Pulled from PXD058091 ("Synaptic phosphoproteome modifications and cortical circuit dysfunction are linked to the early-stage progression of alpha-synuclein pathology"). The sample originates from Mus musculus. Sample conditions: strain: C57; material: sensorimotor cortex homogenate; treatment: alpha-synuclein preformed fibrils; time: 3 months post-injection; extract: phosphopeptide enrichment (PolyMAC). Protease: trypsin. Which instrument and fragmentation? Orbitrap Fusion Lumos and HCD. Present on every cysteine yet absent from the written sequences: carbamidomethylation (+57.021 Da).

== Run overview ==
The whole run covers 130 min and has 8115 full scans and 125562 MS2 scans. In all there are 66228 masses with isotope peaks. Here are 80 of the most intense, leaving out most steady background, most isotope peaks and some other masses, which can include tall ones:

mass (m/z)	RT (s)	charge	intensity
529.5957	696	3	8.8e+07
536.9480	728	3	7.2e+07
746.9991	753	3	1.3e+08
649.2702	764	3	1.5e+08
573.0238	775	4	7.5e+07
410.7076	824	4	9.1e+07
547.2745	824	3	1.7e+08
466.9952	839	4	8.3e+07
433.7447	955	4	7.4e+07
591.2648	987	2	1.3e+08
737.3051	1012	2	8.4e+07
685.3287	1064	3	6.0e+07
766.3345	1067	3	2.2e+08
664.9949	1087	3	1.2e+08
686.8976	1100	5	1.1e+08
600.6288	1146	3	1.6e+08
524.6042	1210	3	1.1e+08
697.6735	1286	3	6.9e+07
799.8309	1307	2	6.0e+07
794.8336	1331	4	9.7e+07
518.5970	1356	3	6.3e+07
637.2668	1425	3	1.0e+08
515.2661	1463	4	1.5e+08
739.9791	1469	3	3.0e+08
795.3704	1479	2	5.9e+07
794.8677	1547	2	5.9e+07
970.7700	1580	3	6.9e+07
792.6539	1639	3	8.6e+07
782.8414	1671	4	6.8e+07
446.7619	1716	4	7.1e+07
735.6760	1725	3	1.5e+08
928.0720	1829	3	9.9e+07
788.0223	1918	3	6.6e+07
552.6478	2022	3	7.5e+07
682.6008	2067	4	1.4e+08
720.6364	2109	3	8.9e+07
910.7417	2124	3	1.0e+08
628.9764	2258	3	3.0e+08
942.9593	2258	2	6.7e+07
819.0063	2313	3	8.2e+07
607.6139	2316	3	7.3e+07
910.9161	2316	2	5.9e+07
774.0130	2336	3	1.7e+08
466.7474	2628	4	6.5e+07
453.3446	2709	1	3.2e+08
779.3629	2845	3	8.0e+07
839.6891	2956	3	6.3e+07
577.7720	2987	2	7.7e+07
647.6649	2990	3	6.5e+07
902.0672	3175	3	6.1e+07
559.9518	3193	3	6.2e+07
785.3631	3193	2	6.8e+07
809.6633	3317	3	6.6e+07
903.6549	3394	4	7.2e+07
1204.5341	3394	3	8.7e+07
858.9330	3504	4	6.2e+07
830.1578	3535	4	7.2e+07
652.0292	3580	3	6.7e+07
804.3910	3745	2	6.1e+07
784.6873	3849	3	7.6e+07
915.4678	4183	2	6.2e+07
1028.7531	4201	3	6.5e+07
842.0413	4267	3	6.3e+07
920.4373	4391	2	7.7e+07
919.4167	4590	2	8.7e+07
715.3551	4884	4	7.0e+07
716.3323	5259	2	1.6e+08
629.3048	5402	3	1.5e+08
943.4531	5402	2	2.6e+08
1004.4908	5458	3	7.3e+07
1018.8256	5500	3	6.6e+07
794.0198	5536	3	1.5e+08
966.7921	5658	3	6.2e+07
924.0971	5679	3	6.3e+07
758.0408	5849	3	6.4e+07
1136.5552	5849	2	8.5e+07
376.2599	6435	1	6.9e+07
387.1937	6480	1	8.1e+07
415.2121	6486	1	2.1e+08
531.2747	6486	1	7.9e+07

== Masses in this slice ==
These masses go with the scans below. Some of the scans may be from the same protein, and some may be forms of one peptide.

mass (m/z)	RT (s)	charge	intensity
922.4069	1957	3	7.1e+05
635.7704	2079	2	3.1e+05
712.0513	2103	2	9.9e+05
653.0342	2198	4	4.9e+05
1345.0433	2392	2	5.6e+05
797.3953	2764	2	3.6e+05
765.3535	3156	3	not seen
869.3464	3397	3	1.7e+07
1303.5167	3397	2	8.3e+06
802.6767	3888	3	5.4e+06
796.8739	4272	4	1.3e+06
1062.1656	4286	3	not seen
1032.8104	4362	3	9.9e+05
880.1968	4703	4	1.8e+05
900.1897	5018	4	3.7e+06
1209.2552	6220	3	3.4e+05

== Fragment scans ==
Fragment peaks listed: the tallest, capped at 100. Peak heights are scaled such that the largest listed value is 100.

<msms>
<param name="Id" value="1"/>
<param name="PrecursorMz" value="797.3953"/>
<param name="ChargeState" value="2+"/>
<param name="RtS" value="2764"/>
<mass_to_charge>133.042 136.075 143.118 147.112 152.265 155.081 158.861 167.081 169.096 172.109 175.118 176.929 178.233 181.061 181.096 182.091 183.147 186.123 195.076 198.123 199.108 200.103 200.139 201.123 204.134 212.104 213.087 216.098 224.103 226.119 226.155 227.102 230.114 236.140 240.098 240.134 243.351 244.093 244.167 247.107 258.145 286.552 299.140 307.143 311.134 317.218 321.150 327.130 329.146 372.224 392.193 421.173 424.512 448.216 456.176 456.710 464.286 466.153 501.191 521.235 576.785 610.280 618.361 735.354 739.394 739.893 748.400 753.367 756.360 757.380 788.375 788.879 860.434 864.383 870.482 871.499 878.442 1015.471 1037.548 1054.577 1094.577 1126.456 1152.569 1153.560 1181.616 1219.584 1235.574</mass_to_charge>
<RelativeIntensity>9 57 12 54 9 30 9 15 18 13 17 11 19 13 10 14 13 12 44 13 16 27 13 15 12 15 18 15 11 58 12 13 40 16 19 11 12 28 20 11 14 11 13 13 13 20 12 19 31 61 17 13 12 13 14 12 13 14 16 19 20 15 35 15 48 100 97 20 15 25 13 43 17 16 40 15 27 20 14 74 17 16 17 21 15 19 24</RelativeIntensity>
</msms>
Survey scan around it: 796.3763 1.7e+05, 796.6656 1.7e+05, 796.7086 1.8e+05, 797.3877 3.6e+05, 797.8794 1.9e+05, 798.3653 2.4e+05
Putative peptide: QAELPNRS[Phospho]PGFGIK
Reliability: firm, 98%
Protein: Pre-mRNA-processing factor 40 homolog B (Prpf40b, Q80W14)
Ion assignments:
147.112: y(1)
172.109: a(2)
182.091: b(2)-H2O
200.103: b(2)
311.134: b(3)-H2O
317.218: y(3)
329.146: b(3)
464.286: y(4)
576.785: y(10)(2+)
618.361: y(6)
748.400: precursor-H3PO4(2+)
788.879: precursor-NH3(2+)
878.442: b(8)-H3PO4
1054.577: y(10)-H3PO4
1152.569: y(10)

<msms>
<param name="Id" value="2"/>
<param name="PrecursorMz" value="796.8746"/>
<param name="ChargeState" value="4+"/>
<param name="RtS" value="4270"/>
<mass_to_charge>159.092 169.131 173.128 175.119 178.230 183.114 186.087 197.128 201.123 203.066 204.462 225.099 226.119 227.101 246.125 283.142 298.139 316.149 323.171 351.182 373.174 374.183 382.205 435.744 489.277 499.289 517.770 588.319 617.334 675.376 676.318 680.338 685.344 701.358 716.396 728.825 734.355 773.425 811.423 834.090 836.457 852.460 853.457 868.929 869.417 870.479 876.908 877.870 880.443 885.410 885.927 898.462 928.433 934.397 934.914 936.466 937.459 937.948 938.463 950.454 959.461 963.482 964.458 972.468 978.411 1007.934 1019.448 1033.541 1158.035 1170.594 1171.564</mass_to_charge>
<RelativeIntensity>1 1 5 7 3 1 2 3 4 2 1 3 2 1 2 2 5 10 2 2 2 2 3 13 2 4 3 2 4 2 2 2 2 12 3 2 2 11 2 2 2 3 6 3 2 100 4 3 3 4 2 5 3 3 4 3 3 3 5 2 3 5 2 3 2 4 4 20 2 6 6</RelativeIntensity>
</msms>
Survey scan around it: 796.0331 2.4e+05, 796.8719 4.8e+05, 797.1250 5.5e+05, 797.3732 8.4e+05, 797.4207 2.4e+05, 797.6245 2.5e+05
Putative peptide: ISDLGNKTS[Phospho]PMSHSFANFHYPGVQNLSR
Reliability: fair, 75%
Also possible: ISDLGNKT[Phospho]SPMSHSFANFHYPGVQNLSR (speculative, 15%); ISDLGNKTSPMS[Phospho]HSFANFHYPGVQNLSR (speculative, 5%)
The peaks do not settle the modification site.
Protein: WD repeat-containing protein 47 (Wdr47, Q8CGF6)
Ion assignments (first sequence):
173.128: a(2)
175.119: y(1)
183.114: b(2)-H2O
186.087: AN internal
201.123: b(2)
203.066: SD internal
225.099: SH internal
298.139: b(3)-H2O
316.149: b(3)
382.205: PGVQ internal
435.744: y(8)(2+)
489.277: y(4)
617.334: y(5)
716.396: y(6)
773.425: y(7)
811.423: b(8)-H2O
852.460: y(8)-H2O
853.457: y(8)-NH3
868.929: y(15)(2+)
870.479: y(8)
885.410: b(17)-H3PO4(2+)
898.462: b(9)-H3PO4
934.397: b(17)(2+)
937.459: y(16)(2+)
972.468: y(17)-NH3(2+)
1007.934: b(18)(2+)
1033.541: y(9)
1170.594: y(10)

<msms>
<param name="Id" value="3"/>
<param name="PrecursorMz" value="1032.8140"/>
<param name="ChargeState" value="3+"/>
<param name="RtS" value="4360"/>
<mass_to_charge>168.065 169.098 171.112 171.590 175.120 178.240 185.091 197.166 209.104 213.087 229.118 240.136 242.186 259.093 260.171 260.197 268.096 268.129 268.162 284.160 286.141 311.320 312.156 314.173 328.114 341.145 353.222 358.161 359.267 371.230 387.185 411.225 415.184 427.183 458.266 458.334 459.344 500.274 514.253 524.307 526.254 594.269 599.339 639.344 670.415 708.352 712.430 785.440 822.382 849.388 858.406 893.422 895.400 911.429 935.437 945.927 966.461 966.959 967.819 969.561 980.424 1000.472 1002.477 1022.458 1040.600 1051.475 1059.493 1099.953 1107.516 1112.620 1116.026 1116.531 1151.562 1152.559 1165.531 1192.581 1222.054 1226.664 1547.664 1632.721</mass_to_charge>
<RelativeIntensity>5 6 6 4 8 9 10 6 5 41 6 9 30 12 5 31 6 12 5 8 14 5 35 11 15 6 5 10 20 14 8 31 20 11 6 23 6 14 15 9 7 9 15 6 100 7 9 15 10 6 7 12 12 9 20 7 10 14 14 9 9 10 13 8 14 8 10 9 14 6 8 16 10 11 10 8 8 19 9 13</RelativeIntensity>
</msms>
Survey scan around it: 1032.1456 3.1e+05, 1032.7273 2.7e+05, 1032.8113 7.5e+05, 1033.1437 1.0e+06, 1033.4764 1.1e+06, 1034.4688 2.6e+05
Putative peptide: IKEEVLS[Phospho]ES[Phospho]ETEAHQDAAALDPDVVIK
Reliability: tentative, 40%
Also possible: IKEEVLSES[Phospho]ET[Phospho]EAHQDAAALDPDVVIK (speculative, 25%); IKEEVLS[Phospho]ESET[Phospho]EAHQDAAALDPDVVIK (speculative, 25%)
The peaks do not settle the modification site.
Protein: Anaphase-promoting complex subunit 4 (Anapc4, Q91W96)
Ion assignments (first sequence):
242.186: b(2)
260.197: y(2)
312.156: PDV internal
314.173: DVV internal
328.114: DPD internal
353.222: b(3)-H2O
358.161: EEV internal
359.267: y(3)
371.230: b(3)
387.185: KEE internal
411.225: PDVV internal
427.183: DPDV internal
458.334: y(4)
500.274: b(4)
524.307: PDVVI internal
599.339: b(5)
670.415: y(6)
712.430: b(6)
785.440: y(7)
969.561: y(9)
1040.600: y(10)
1099.953: b(19)(2+)
1226.664: y(12)

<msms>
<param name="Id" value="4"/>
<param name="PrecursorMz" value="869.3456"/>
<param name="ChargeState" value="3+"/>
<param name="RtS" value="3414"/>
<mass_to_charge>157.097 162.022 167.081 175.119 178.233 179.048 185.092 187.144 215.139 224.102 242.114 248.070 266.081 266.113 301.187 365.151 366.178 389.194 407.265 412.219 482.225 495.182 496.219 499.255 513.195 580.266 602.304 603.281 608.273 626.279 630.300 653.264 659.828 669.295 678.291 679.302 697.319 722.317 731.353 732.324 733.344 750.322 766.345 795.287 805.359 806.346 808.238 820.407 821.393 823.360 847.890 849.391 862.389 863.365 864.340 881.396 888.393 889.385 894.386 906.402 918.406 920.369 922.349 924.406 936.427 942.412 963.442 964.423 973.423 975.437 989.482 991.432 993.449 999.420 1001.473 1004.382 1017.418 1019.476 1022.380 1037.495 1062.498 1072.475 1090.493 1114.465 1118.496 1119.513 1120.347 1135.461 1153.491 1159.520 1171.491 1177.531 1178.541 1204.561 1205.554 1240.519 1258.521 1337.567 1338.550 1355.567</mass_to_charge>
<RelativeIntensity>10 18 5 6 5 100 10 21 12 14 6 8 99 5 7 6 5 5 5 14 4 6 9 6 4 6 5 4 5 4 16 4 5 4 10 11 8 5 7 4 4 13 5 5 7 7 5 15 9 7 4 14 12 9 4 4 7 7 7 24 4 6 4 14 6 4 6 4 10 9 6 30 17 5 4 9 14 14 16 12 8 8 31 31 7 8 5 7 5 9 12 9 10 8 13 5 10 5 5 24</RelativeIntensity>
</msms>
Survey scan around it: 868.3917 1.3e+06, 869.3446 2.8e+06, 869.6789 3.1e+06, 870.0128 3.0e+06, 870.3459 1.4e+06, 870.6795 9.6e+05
Putative peptide: TLS[Phospho]QSS[Phospho]ESGTLPSGPPGHTMEVSC
Reliability: tentative, 40%
Also possible: TLSQS[Phospho]S[Phospho]ESGTLPSGPPGHTMEVSC (speculative, 15%); TLS[Phospho]QSSES[Phospho]GTLPSGPPGHTMEVSC (speculative, 15%); TLS[Phospho]QSSESGT[Phospho]LPSGPPGHTMEVSC (speculative, 5%); something unlisted (speculative, 25%)
The peaks do not settle the modification site.
Protein: Protein NDRG2 (Ndrg2, Q9QYG0), if the peptide is right
Ion assignments (first sequence):
179.048: y(1)
187.144: a(2)
215.139: b(2)
224.102: PSG-H2O internal
242.114: PSG internal
248.070: y(2)-H2O
266.081: y(2)
365.151: y(3)
389.194: PPGH internal
412.219: b(4)-H3PO4
499.255: b(5)-H3PO4
669.295: y(13)-H2O(2+)
678.291: y(13)(2+)
795.287: b(7)-H3PO4
920.369: y(8)
942.412: b(19)-H3PO4(2+)
999.420: y(9)-H2O
1017.418: y(9)
1072.475: b(21)-H3PO4(2+)
1114.465: y(10)
1120.347: b(10)-H2O
1153.491: b(11)-H3PO4
1171.491: y(11)
1240.519: y(12)-H2O
1258.521: y(12)
1337.567: b(13)-H3PO4
1355.567: y(13)

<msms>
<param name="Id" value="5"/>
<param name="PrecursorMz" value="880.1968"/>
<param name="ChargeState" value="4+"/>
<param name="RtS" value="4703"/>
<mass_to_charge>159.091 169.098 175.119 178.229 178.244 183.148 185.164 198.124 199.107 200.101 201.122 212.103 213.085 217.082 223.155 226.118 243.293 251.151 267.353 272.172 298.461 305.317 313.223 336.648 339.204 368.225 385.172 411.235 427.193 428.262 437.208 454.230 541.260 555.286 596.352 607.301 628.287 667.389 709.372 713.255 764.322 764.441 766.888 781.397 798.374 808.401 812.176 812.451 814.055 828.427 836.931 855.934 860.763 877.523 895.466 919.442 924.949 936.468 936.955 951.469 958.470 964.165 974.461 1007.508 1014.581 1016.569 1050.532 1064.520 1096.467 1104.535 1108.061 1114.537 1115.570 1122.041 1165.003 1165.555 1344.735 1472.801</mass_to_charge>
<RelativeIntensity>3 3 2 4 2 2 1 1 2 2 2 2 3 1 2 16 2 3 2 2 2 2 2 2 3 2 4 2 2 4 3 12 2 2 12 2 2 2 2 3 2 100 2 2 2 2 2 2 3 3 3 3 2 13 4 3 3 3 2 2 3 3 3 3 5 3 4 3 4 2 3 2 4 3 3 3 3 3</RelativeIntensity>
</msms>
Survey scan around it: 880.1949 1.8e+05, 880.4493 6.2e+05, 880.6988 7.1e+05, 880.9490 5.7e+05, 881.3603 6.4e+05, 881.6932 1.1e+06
Putative peptide: SSPQLDPLRKS[Phospho]PTMEQAVQTASAHLPAPAPVGR
Reliability: tentative, 55%
Also possible: S[Phospho]SPQLDPLRKSPTMEQAVQTASAHLPAPAPVGR (speculative, 15%); SS[Phospho]PQLDPLRKSPTMEQAVQTASAHLPAPAPVGR (speculative, 10%); SSPQLDPLRKSPT[Phospho]MEQAVQTASAHLPAPAPVGR (speculative, 5%); something unlisted (speculative, 15%)
The peaks do not settle the modification site.
Protein: Protein LSM14 homolog A (Lsm14a, Q8K2F8)
Ion assignments (first sequence):
169.098: PA internal
175.119: y(1)
198.124: PQ-CO internal
199.107: PT internal
213.085: DP internal
223.155: HL-CO internal
226.118: PQ internal
251.151: HL internal
339.204: PQL internal
411.235: y(4)-NH3
428.262: y(4)
454.230: PQLD internal
596.352: y(6)
667.389: y(7)
764.441: y(8)
877.523: y(9)
964.165: y(27)(3+)
1007.508: y(20)-NH3(2+)
1014.581: y(10)
1344.735: y(14)
1472.801: y(15)

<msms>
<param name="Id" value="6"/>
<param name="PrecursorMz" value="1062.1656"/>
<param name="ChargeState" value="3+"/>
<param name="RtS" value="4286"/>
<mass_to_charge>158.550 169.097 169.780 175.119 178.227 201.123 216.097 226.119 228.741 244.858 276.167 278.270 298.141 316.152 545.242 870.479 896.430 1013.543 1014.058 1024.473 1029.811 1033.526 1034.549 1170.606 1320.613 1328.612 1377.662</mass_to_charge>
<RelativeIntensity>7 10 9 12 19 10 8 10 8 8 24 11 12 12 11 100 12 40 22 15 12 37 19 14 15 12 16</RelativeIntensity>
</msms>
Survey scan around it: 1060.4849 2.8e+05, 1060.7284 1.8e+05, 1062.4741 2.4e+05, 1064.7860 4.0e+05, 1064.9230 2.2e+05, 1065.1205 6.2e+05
Putative peptide: ISDLGNKTS[Phospho]PMSHSFANFHYPGVQNLSR
Reliability: speculative, 25%
Also possible: ISDLGNKTSPMSHS[Phospho]FANFHYPGVQNLSR (speculative, 15%); ISDLGNKTSPMS[Phospho]HSFANFHYPGVQNLSR (speculative, 10%); ISDLGNKT[Phospho]SPMSHSFANFHYPGVQNLSR (speculative, 5%); something unlisted (tentative, 45%)
The peaks do not settle the modification site.
Protein: WD repeat-containing protein 47 (Wdr47, Q8CGF6), if the peptide is right
Ion assignments (first sequence):
175.119: y(1)
201.123: b(2)
298.141: b(3)-H2O
316.152: b(3)
870.479: y(8)
1033.526: y(9)
1170.606: y(10)

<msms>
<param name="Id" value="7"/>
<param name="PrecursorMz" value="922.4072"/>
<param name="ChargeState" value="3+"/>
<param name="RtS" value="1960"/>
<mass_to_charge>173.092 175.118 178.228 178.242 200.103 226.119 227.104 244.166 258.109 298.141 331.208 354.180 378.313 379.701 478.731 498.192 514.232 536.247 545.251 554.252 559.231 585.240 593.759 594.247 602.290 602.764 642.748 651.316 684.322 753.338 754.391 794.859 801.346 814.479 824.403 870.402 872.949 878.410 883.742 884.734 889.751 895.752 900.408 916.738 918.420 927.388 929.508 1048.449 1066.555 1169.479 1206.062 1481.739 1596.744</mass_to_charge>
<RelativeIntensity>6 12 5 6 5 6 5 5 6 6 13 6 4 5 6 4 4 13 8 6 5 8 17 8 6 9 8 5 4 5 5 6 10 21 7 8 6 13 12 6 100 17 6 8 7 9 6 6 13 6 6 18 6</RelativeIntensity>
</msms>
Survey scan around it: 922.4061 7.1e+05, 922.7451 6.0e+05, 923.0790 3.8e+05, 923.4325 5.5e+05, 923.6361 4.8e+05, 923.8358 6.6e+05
Putative peptide: RTGESARS[Phospho]EDDAASGEHDIQIEGVR
Reliability: fair, 80%
Also possible: something unlisted (speculative, 20%)
Protein: Synaptic vesicle 2-related protein (Svop, Q8BFT9), if the peptide is right
Ion assignments:
175.118: y(1)
258.109: DAA internal
331.208: y(3)
379.701: b(7)(2+)
478.731: b(9)-H3PO4(2+)
514.232: b(5)-NH3
536.247: b(10)-H3PO4(2+)
585.240: b(10)(2+)
593.759: b(11)-H3PO4(2+)
602.290: b(6)
642.748: b(11)(2+)
801.346: b(16)-H3PO4(2+)
814.479: y(7)
889.751: precursor-H3PO4(3+)
916.738: precursor-NH3(3+)
927.388: b(18)-H3PO4(2+)
929.508: y(8)
1066.555: y(9)
1169.479: b(10)
1481.739: y(14)
1596.744: y(15)

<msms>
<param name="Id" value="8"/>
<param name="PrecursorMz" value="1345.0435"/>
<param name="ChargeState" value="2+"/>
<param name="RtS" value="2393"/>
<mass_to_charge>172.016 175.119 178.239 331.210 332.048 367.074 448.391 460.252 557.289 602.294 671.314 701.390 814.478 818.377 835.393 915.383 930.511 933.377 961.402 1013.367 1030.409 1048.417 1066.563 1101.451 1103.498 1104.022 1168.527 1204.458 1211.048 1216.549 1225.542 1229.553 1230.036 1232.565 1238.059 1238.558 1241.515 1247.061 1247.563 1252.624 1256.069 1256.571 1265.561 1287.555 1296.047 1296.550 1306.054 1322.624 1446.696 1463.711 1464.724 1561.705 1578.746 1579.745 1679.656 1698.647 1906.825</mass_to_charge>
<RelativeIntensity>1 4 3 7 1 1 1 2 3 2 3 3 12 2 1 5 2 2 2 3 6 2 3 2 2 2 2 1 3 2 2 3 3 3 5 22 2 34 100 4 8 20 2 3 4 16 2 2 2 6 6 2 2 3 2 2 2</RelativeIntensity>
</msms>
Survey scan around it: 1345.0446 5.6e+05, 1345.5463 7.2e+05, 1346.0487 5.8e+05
Putative peptide: TGESARS[Phospho]EDDAAS[Phospho]GEHDIQIEGVR
Reliability: fair, 70%
Also possible: T[Phospho]GESARSEDDAAS[Phospho]GEHDIQIEGVR (speculative, 15%); TGES[Phospho]ARSEDDAAS[Phospho]GEHDIQIEGVR (speculative, 10%)
The peaks do not settle the modification site.
Protein: Synaptic vesicle 2-related protein (Svop, Q8BFT9)
Ion assignments (first sequence):
175.119: y(1)
331.210: y(3)
460.252: y(4)
602.294: b(6)
671.314: b(7)-H3PO4
701.390: y(6)
814.478: y(7)
915.383: b(9)-H3PO4
1013.367: b(9)
1030.409: b(10)-H3PO4
1066.563: y(9)
1101.451: b(11)-H3PO4
1252.624: y(11)
1296.047: precursor-H3PO4(2+)
1463.711: y(14)-H3PO4
1464.724: y(14)-H3PO4 13C
1561.705: y(14)
1578.746: y(15)-H3PO4

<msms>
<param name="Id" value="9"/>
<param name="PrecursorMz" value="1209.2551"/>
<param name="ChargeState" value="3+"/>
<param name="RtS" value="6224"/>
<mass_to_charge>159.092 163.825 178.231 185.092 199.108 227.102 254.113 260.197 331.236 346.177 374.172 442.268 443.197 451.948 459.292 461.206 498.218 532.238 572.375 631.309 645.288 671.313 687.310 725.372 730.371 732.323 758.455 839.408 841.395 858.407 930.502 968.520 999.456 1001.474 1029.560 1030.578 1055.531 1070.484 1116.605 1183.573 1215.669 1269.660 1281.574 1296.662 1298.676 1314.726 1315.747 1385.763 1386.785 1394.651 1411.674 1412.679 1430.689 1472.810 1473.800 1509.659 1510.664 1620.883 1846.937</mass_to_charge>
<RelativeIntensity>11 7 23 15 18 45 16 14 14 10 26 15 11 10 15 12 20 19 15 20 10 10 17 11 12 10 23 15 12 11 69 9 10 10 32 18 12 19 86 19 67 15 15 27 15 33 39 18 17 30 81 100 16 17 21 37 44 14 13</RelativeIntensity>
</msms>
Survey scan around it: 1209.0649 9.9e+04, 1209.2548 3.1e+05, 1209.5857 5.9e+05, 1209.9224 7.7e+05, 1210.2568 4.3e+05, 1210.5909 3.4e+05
Putative peptide: TGS[Phospho]ESSRPNTALLDPSSPEFSAVVSVGDWLQAIK
Reliability: speculative, 30%
Also possible: TGSES[Phospho]SRPNTALLDPSSPEFSAVVSVGDWLQAIK (speculative, 30%); TGSESS[Phospho]RPNTALLDPSSPEFSAVVSVGDWLQAIK (speculative, 20%); T[Phospho]GSESSRPNTALLDPSSPEFSAVVSVGDWLQAIK (speculative, 20%)
The peaks do not settle the modification site.
Protein: Ephrin type-A receptor 4 (Epha4, Q03137)
Ion assignments (first sequence):
159.092: Imm-W
185.092: PS internal
199.108: PE-CO internal
227.102: PE internal
260.197: y(2)
331.236: y(3)
374.172: PEF internal
442.268: y(4)-NH3
459.292: y(4)
461.206: SPEF internal
498.218: PSSPE internal
532.238: PEFSA internal
572.375: y(5)
631.309: PEFSAV internal
645.288: PSSPEF internal
687.310: b(7)-H3PO4
758.455: y(6)
930.502: y(8)
999.456: b(10)-H3PO4
1029.560: y(9)
1070.484: b(11)-H3PO4
1116.605: y(10)
1183.573: b(12)-H3PO4
1215.669: y(11)
1296.662: b(13)-H3PO4
1314.726: y(12)
1385.763: y(13)
1411.674: b(14)-H3PO4
1412.679: b(14)-H3PO4 13C
1472.810: y(14)
1509.659: b(14)
1510.664: b(14) 13C

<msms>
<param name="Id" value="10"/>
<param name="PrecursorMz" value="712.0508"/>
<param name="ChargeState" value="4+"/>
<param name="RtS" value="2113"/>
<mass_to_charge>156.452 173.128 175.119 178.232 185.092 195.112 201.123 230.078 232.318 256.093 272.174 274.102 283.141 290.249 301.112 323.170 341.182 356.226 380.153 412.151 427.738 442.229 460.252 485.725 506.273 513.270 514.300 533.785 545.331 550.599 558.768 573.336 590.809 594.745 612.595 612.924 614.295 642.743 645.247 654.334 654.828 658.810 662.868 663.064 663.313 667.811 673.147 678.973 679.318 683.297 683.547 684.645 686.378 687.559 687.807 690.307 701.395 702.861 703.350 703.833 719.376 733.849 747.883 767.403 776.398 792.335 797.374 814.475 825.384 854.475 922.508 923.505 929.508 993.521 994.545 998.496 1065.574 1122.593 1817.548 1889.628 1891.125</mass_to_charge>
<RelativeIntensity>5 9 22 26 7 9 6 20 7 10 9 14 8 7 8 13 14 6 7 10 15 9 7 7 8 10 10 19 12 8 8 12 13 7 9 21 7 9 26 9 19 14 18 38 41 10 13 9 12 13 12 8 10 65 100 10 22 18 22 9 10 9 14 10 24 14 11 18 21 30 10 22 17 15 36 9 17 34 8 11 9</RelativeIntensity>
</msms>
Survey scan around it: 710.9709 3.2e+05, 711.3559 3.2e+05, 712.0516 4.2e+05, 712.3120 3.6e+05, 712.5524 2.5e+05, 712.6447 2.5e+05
Putative peptide: RTGESARS[Phospho]EDDAAS[Phospho]GEHDIQIEGVR
Reliability: speculative, 35%
Also possible: RT[Phospho]GESARSEDDAAS[Phospho]GEHDIQIEGVR (speculative, 25%); RTGES[Phospho]ARSEDDAAS[Phospho]GEHDIQIEGVR (speculative, 25%); something unlisted (speculative, 15%)
The peaks do not settle the modification site.
Protein: Synaptic vesicle 2-related protein (Svop, Q8BFT9), if the peptide is right
Ion assignments (first sequence):
175.119: y(1)
460.252: y(4)
533.785: y(9)(2+)
573.336: y(5)
642.743: b(11)(2+)
687.559: precursor-H3PO4(4+)
687.807: precursor-H3PO4(4+) 13C
701.395: y(6)
814.475: y(7)
929.508: y(8)

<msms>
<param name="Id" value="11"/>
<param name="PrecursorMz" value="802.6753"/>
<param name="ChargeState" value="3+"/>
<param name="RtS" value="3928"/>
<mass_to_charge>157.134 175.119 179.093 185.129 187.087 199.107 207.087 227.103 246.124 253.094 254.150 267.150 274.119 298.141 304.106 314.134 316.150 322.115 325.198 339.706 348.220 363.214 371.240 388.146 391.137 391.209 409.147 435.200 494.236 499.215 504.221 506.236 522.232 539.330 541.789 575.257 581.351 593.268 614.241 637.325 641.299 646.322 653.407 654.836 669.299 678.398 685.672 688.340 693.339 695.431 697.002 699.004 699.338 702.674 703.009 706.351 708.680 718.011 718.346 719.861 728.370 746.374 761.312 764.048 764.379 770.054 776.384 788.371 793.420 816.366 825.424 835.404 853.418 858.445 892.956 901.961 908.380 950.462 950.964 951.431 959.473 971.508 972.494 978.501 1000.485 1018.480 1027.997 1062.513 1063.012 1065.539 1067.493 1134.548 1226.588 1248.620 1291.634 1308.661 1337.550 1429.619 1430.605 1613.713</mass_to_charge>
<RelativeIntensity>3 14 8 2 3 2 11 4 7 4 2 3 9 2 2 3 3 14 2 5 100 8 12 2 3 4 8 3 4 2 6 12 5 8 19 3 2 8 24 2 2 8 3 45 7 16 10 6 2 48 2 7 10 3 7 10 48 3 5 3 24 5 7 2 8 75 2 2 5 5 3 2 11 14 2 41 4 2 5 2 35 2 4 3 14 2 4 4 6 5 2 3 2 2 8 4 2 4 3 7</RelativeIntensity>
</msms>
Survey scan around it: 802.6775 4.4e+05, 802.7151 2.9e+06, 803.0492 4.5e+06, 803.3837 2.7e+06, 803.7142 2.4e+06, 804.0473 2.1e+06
Putative peptide: no peptide assigned

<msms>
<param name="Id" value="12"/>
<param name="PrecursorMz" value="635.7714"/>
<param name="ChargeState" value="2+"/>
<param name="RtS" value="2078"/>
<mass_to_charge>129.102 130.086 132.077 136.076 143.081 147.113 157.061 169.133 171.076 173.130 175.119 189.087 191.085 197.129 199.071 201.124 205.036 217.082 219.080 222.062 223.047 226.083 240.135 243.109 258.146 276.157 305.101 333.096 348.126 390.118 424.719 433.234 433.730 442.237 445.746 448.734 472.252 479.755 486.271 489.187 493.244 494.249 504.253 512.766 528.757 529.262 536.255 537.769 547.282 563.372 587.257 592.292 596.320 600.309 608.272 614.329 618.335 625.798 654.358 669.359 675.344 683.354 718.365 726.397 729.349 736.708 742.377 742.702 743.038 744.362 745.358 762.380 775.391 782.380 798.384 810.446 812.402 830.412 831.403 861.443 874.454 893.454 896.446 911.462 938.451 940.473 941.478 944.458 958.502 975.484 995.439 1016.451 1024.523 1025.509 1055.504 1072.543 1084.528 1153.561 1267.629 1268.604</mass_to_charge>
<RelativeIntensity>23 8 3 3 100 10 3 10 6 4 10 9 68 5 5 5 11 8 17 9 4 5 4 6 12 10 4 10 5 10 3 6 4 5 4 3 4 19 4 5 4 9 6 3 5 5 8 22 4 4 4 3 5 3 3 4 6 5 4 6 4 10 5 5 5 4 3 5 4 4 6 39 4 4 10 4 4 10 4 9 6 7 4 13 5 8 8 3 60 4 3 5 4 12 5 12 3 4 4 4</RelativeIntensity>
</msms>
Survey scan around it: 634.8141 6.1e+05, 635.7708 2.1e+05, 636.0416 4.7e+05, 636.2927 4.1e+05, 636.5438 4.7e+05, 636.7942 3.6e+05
Putative peptide: unidentified

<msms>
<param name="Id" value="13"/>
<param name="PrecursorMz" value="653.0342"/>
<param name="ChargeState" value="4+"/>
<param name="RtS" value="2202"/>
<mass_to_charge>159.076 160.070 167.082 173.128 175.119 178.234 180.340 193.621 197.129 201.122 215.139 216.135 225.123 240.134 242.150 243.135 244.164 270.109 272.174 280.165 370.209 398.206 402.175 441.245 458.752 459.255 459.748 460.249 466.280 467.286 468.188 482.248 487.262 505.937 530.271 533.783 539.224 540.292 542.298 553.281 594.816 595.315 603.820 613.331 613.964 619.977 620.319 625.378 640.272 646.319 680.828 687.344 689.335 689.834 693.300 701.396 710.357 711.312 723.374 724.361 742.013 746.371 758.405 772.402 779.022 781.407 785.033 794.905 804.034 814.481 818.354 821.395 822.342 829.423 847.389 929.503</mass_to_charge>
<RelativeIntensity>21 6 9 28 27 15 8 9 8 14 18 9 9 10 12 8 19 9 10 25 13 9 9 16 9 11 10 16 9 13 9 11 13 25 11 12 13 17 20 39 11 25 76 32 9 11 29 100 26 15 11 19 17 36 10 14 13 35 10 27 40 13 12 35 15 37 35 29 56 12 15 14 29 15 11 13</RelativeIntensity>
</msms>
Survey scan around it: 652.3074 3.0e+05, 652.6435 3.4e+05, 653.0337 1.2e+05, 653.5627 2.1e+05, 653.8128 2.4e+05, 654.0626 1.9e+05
Putative peptide: TGESARSEDDAAS[Phospho]GEHDIQIEGVR
Reliability: fair, 75%
Also possible: TGES[Phospho]ARSEDDAASGEHDIQIEGVR (speculative, 10%); TGESARS[Phospho]EDDAASGEHDIQIEGVR (speculative, 5%)
The peaks do not settle the modification site.
Protein: Synaptic vesicle 2-related protein (Svop, Q8BFT9)
Ion assignments (first sequence):
159.076: b(2)
175.119: y(1)
270.109: b(3)-H2O
460.249: y(4)
533.783: y(9)(2+)
689.335: b(7)
701.396: y(6)
814.481: y(7)
818.354: b(8)
847.389: y(16)-H3PO4(2+)
929.503: y(8)

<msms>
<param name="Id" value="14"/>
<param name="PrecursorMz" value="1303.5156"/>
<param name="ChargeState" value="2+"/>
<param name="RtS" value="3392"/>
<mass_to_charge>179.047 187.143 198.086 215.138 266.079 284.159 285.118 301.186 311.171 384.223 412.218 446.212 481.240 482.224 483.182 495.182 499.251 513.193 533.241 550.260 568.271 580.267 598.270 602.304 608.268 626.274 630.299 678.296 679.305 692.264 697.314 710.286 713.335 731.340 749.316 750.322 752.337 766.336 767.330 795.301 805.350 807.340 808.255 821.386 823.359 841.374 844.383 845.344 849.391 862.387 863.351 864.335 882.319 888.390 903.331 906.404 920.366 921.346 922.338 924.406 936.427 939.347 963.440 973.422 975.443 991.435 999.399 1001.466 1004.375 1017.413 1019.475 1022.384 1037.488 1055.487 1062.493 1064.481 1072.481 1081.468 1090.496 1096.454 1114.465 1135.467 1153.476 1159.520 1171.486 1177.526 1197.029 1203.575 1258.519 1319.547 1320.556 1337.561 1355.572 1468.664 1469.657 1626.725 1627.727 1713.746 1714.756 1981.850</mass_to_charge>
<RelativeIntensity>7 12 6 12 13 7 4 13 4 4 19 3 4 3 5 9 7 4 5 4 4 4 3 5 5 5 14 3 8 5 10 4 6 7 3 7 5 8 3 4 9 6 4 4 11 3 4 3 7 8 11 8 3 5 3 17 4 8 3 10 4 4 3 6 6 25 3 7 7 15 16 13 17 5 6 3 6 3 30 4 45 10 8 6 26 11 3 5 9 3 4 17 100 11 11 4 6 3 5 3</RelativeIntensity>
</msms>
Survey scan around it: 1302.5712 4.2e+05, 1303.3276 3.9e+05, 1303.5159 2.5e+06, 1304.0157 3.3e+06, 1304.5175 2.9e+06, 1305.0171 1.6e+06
Putative peptide: TLS[Phospho]QSS[Phospho]ESGTLPSGPPGHTMEVSC
Reliability: tentative, 50%
Also possible: TLS[Phospho]QSSES[Phospho]GTLPSGPPGHTMEVSC (speculative, 15%); TLSQS[Phospho]S[Phospho]ESGTLPSGPPGHTMEVSC (speculative, 15%); TLSQS[Phospho]SES[Phospho]GTLPSGPPGHTMEVSC (speculative, 5%); something unlisted (speculative, 15%)
The peaks do not settle the modification site.
Protein: Protein NDRG2 (Ndrg2, Q9QYG0)
Ion assignments (first sequence):
179.047: y(1)
187.143: a(2)
215.138: b(2)
266.079: y(2)
284.159: b(3)-H3PO4
412.218: b(4)-H3PO4
499.251: b(5)-H3PO4
678.296: y(13)(2+)
795.301: b(7)-H3PO4
845.344: y(7)-H2O
863.351: y(7)
882.319: b(8)-H3PO4
920.366: y(8)
939.347: b(9)-H3PO4
999.399: y(9)-H2O
1017.413: y(9)
1096.454: y(10)-H2O
1114.465: y(10)
1153.476: b(11)-H3PO4
1171.486: y(11)
1258.519: y(12)
1337.561: b(13)-H3PO4
1355.572: y(13)
1468.664: y(14)
1469.657: y(14) 13C
1626.725: y(16)
1627.727: y(16) 13C
1713.746: y(17)
1714.756: y(17) 13C

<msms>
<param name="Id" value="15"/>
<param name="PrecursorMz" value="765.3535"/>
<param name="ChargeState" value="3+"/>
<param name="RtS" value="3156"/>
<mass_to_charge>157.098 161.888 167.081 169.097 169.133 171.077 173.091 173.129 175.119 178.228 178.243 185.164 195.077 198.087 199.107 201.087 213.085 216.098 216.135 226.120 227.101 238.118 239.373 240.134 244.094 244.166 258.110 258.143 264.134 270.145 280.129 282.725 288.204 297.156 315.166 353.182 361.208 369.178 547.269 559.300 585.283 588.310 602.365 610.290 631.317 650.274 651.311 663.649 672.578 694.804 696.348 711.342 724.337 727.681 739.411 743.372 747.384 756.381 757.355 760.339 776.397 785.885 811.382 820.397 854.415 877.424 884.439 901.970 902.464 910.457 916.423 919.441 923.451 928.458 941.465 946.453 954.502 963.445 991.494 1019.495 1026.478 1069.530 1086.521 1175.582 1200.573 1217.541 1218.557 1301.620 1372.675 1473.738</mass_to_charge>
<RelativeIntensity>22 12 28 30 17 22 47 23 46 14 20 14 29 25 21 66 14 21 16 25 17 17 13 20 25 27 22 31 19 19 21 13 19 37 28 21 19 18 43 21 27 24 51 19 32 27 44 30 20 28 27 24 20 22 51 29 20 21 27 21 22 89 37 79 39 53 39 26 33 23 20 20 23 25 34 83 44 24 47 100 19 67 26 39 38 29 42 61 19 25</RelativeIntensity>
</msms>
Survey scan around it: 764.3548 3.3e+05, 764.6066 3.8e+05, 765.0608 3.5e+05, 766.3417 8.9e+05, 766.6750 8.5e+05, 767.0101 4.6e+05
Putative peptide: no confident match

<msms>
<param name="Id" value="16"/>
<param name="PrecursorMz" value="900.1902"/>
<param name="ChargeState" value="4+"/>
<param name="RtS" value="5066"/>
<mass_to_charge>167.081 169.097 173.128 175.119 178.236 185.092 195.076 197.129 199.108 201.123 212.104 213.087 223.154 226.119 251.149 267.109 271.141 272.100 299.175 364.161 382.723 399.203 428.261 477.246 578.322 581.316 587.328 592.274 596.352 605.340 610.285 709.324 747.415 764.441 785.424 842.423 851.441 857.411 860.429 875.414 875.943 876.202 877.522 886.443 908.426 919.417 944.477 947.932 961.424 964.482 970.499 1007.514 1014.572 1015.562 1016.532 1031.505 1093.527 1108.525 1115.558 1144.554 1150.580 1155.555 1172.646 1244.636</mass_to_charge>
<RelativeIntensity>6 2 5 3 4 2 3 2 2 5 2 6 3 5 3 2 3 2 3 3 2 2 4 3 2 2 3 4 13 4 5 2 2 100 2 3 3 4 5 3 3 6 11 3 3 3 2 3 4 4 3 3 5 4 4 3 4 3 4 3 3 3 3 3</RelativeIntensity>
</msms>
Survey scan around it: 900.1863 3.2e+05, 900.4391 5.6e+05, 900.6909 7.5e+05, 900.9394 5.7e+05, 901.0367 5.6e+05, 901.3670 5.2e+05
Putative peptide: SS[Phospho]PQLDPLRKS[Phospho]PTMEQAVQTASAHLPAPAPVGR
Reliability: speculative, 35%
Also possible: S[Phospho]SPQLDPLRKS[Phospho]PTMEQAVQTASAHLPAPAPVGR (speculative, 25%); SS[Phospho]PQLDPLRKSPTMEQAVQT[Phospho]ASAHLPAPAPVGR (speculative, 5%); SS[Phospho]PQLDPLRKSPT[Phospho]MEQAVQTASAHLPAPAPVGR (speculative, 5%); something unlisted (speculative, 30%)
The peaks do not settle the modification site.
Protein: Protein LSM14 homolog A (Lsm14a, Q8K2F8), if the peptide is right
Ion assignments (first sequence):
169.097: PA internal
175.119: y(1)
185.092: DP-CO internal
197.129: PV internal
199.108: PT internal
213.087: DP internal
223.154: HL-CO internal
226.119: PQ internal
251.149: HL internal
382.723: y(8)(2+)
428.261: y(4)
578.322: y(12)-NH3(2+)
596.352: y(6)
610.285: b(6)-H3PO4
709.324: b(18)(3+)
747.415: y(8)-NH3
764.441: y(8)
877.522: y(9)
1007.514: y(20)-NH3(2+)
1014.572: y(10)
1172.646: y(12)

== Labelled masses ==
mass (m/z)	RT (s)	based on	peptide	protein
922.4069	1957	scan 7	RTGESARS[Phospho]EDDAASGEHDIQIEGVR (uncertain)	Svop, if the peptide is right
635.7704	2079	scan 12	unassigned	-
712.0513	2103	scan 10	RTGESARS[Phospho]EDDAAS[Phospho]GEHDIQIEGVR (only a guess)	Svop, if the peptide is right
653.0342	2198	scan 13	TGESARSEDDAAS[Phospho]GEHDIQIEGVR (site uncertain)	Svop
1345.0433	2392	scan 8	TGESARS[Phospho]EDDAAS[Phospho]GEHDIQIEGVR (site uncertain)	Svop
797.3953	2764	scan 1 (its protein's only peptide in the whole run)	QAELPNRS[Phospho]PGFGIK	Prpf40b (rests on one peptide)
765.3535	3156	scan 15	unassigned	-
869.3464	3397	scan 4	TLS[Phospho]QSS[Phospho]ESGTLPSGPPGHTMEVSC (only a guess)	Ndrg2, if the peptide is right
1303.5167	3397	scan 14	TLS[Phospho]QSS[Phospho]ESGTLPSGPPGHTMEVSC (site uncertain)	Ndrg2
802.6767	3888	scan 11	unassigned	-
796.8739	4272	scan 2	ISDLGNKTS[Phospho]PMSHSFANFHYPGVQNLSR (site uncertain)	Wdr47
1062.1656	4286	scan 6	ISDLGNKTS[Phospho]PMSHSFANFHYPGVQNLSR (only a guess)	Wdr47, if the peptide is right
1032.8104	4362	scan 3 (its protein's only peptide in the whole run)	IKEEVLS[Phospho]ES[Phospho]ETEAHQDAAALDPDVVIK (site uncertain)	Anapc4 (rests on one peptide)
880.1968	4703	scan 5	SSPQLDPLRKS[Phospho]PTMEQAVQTASAHLPAPAPVGR (site uncertain)	Lsm14a
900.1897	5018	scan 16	SS[Phospho]PQLDPLRKS[Phospho]PTMEQAVQTASAHLPAPAPVGR (only a guess)	Lsm14a, if the peptide is right
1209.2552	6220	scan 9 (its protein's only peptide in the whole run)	TGS[Phospho]ESSRPNTALLDPSSPEFSAVVSVGDWLQAIK (site uncertain)	Epha4 (rests on one peptide)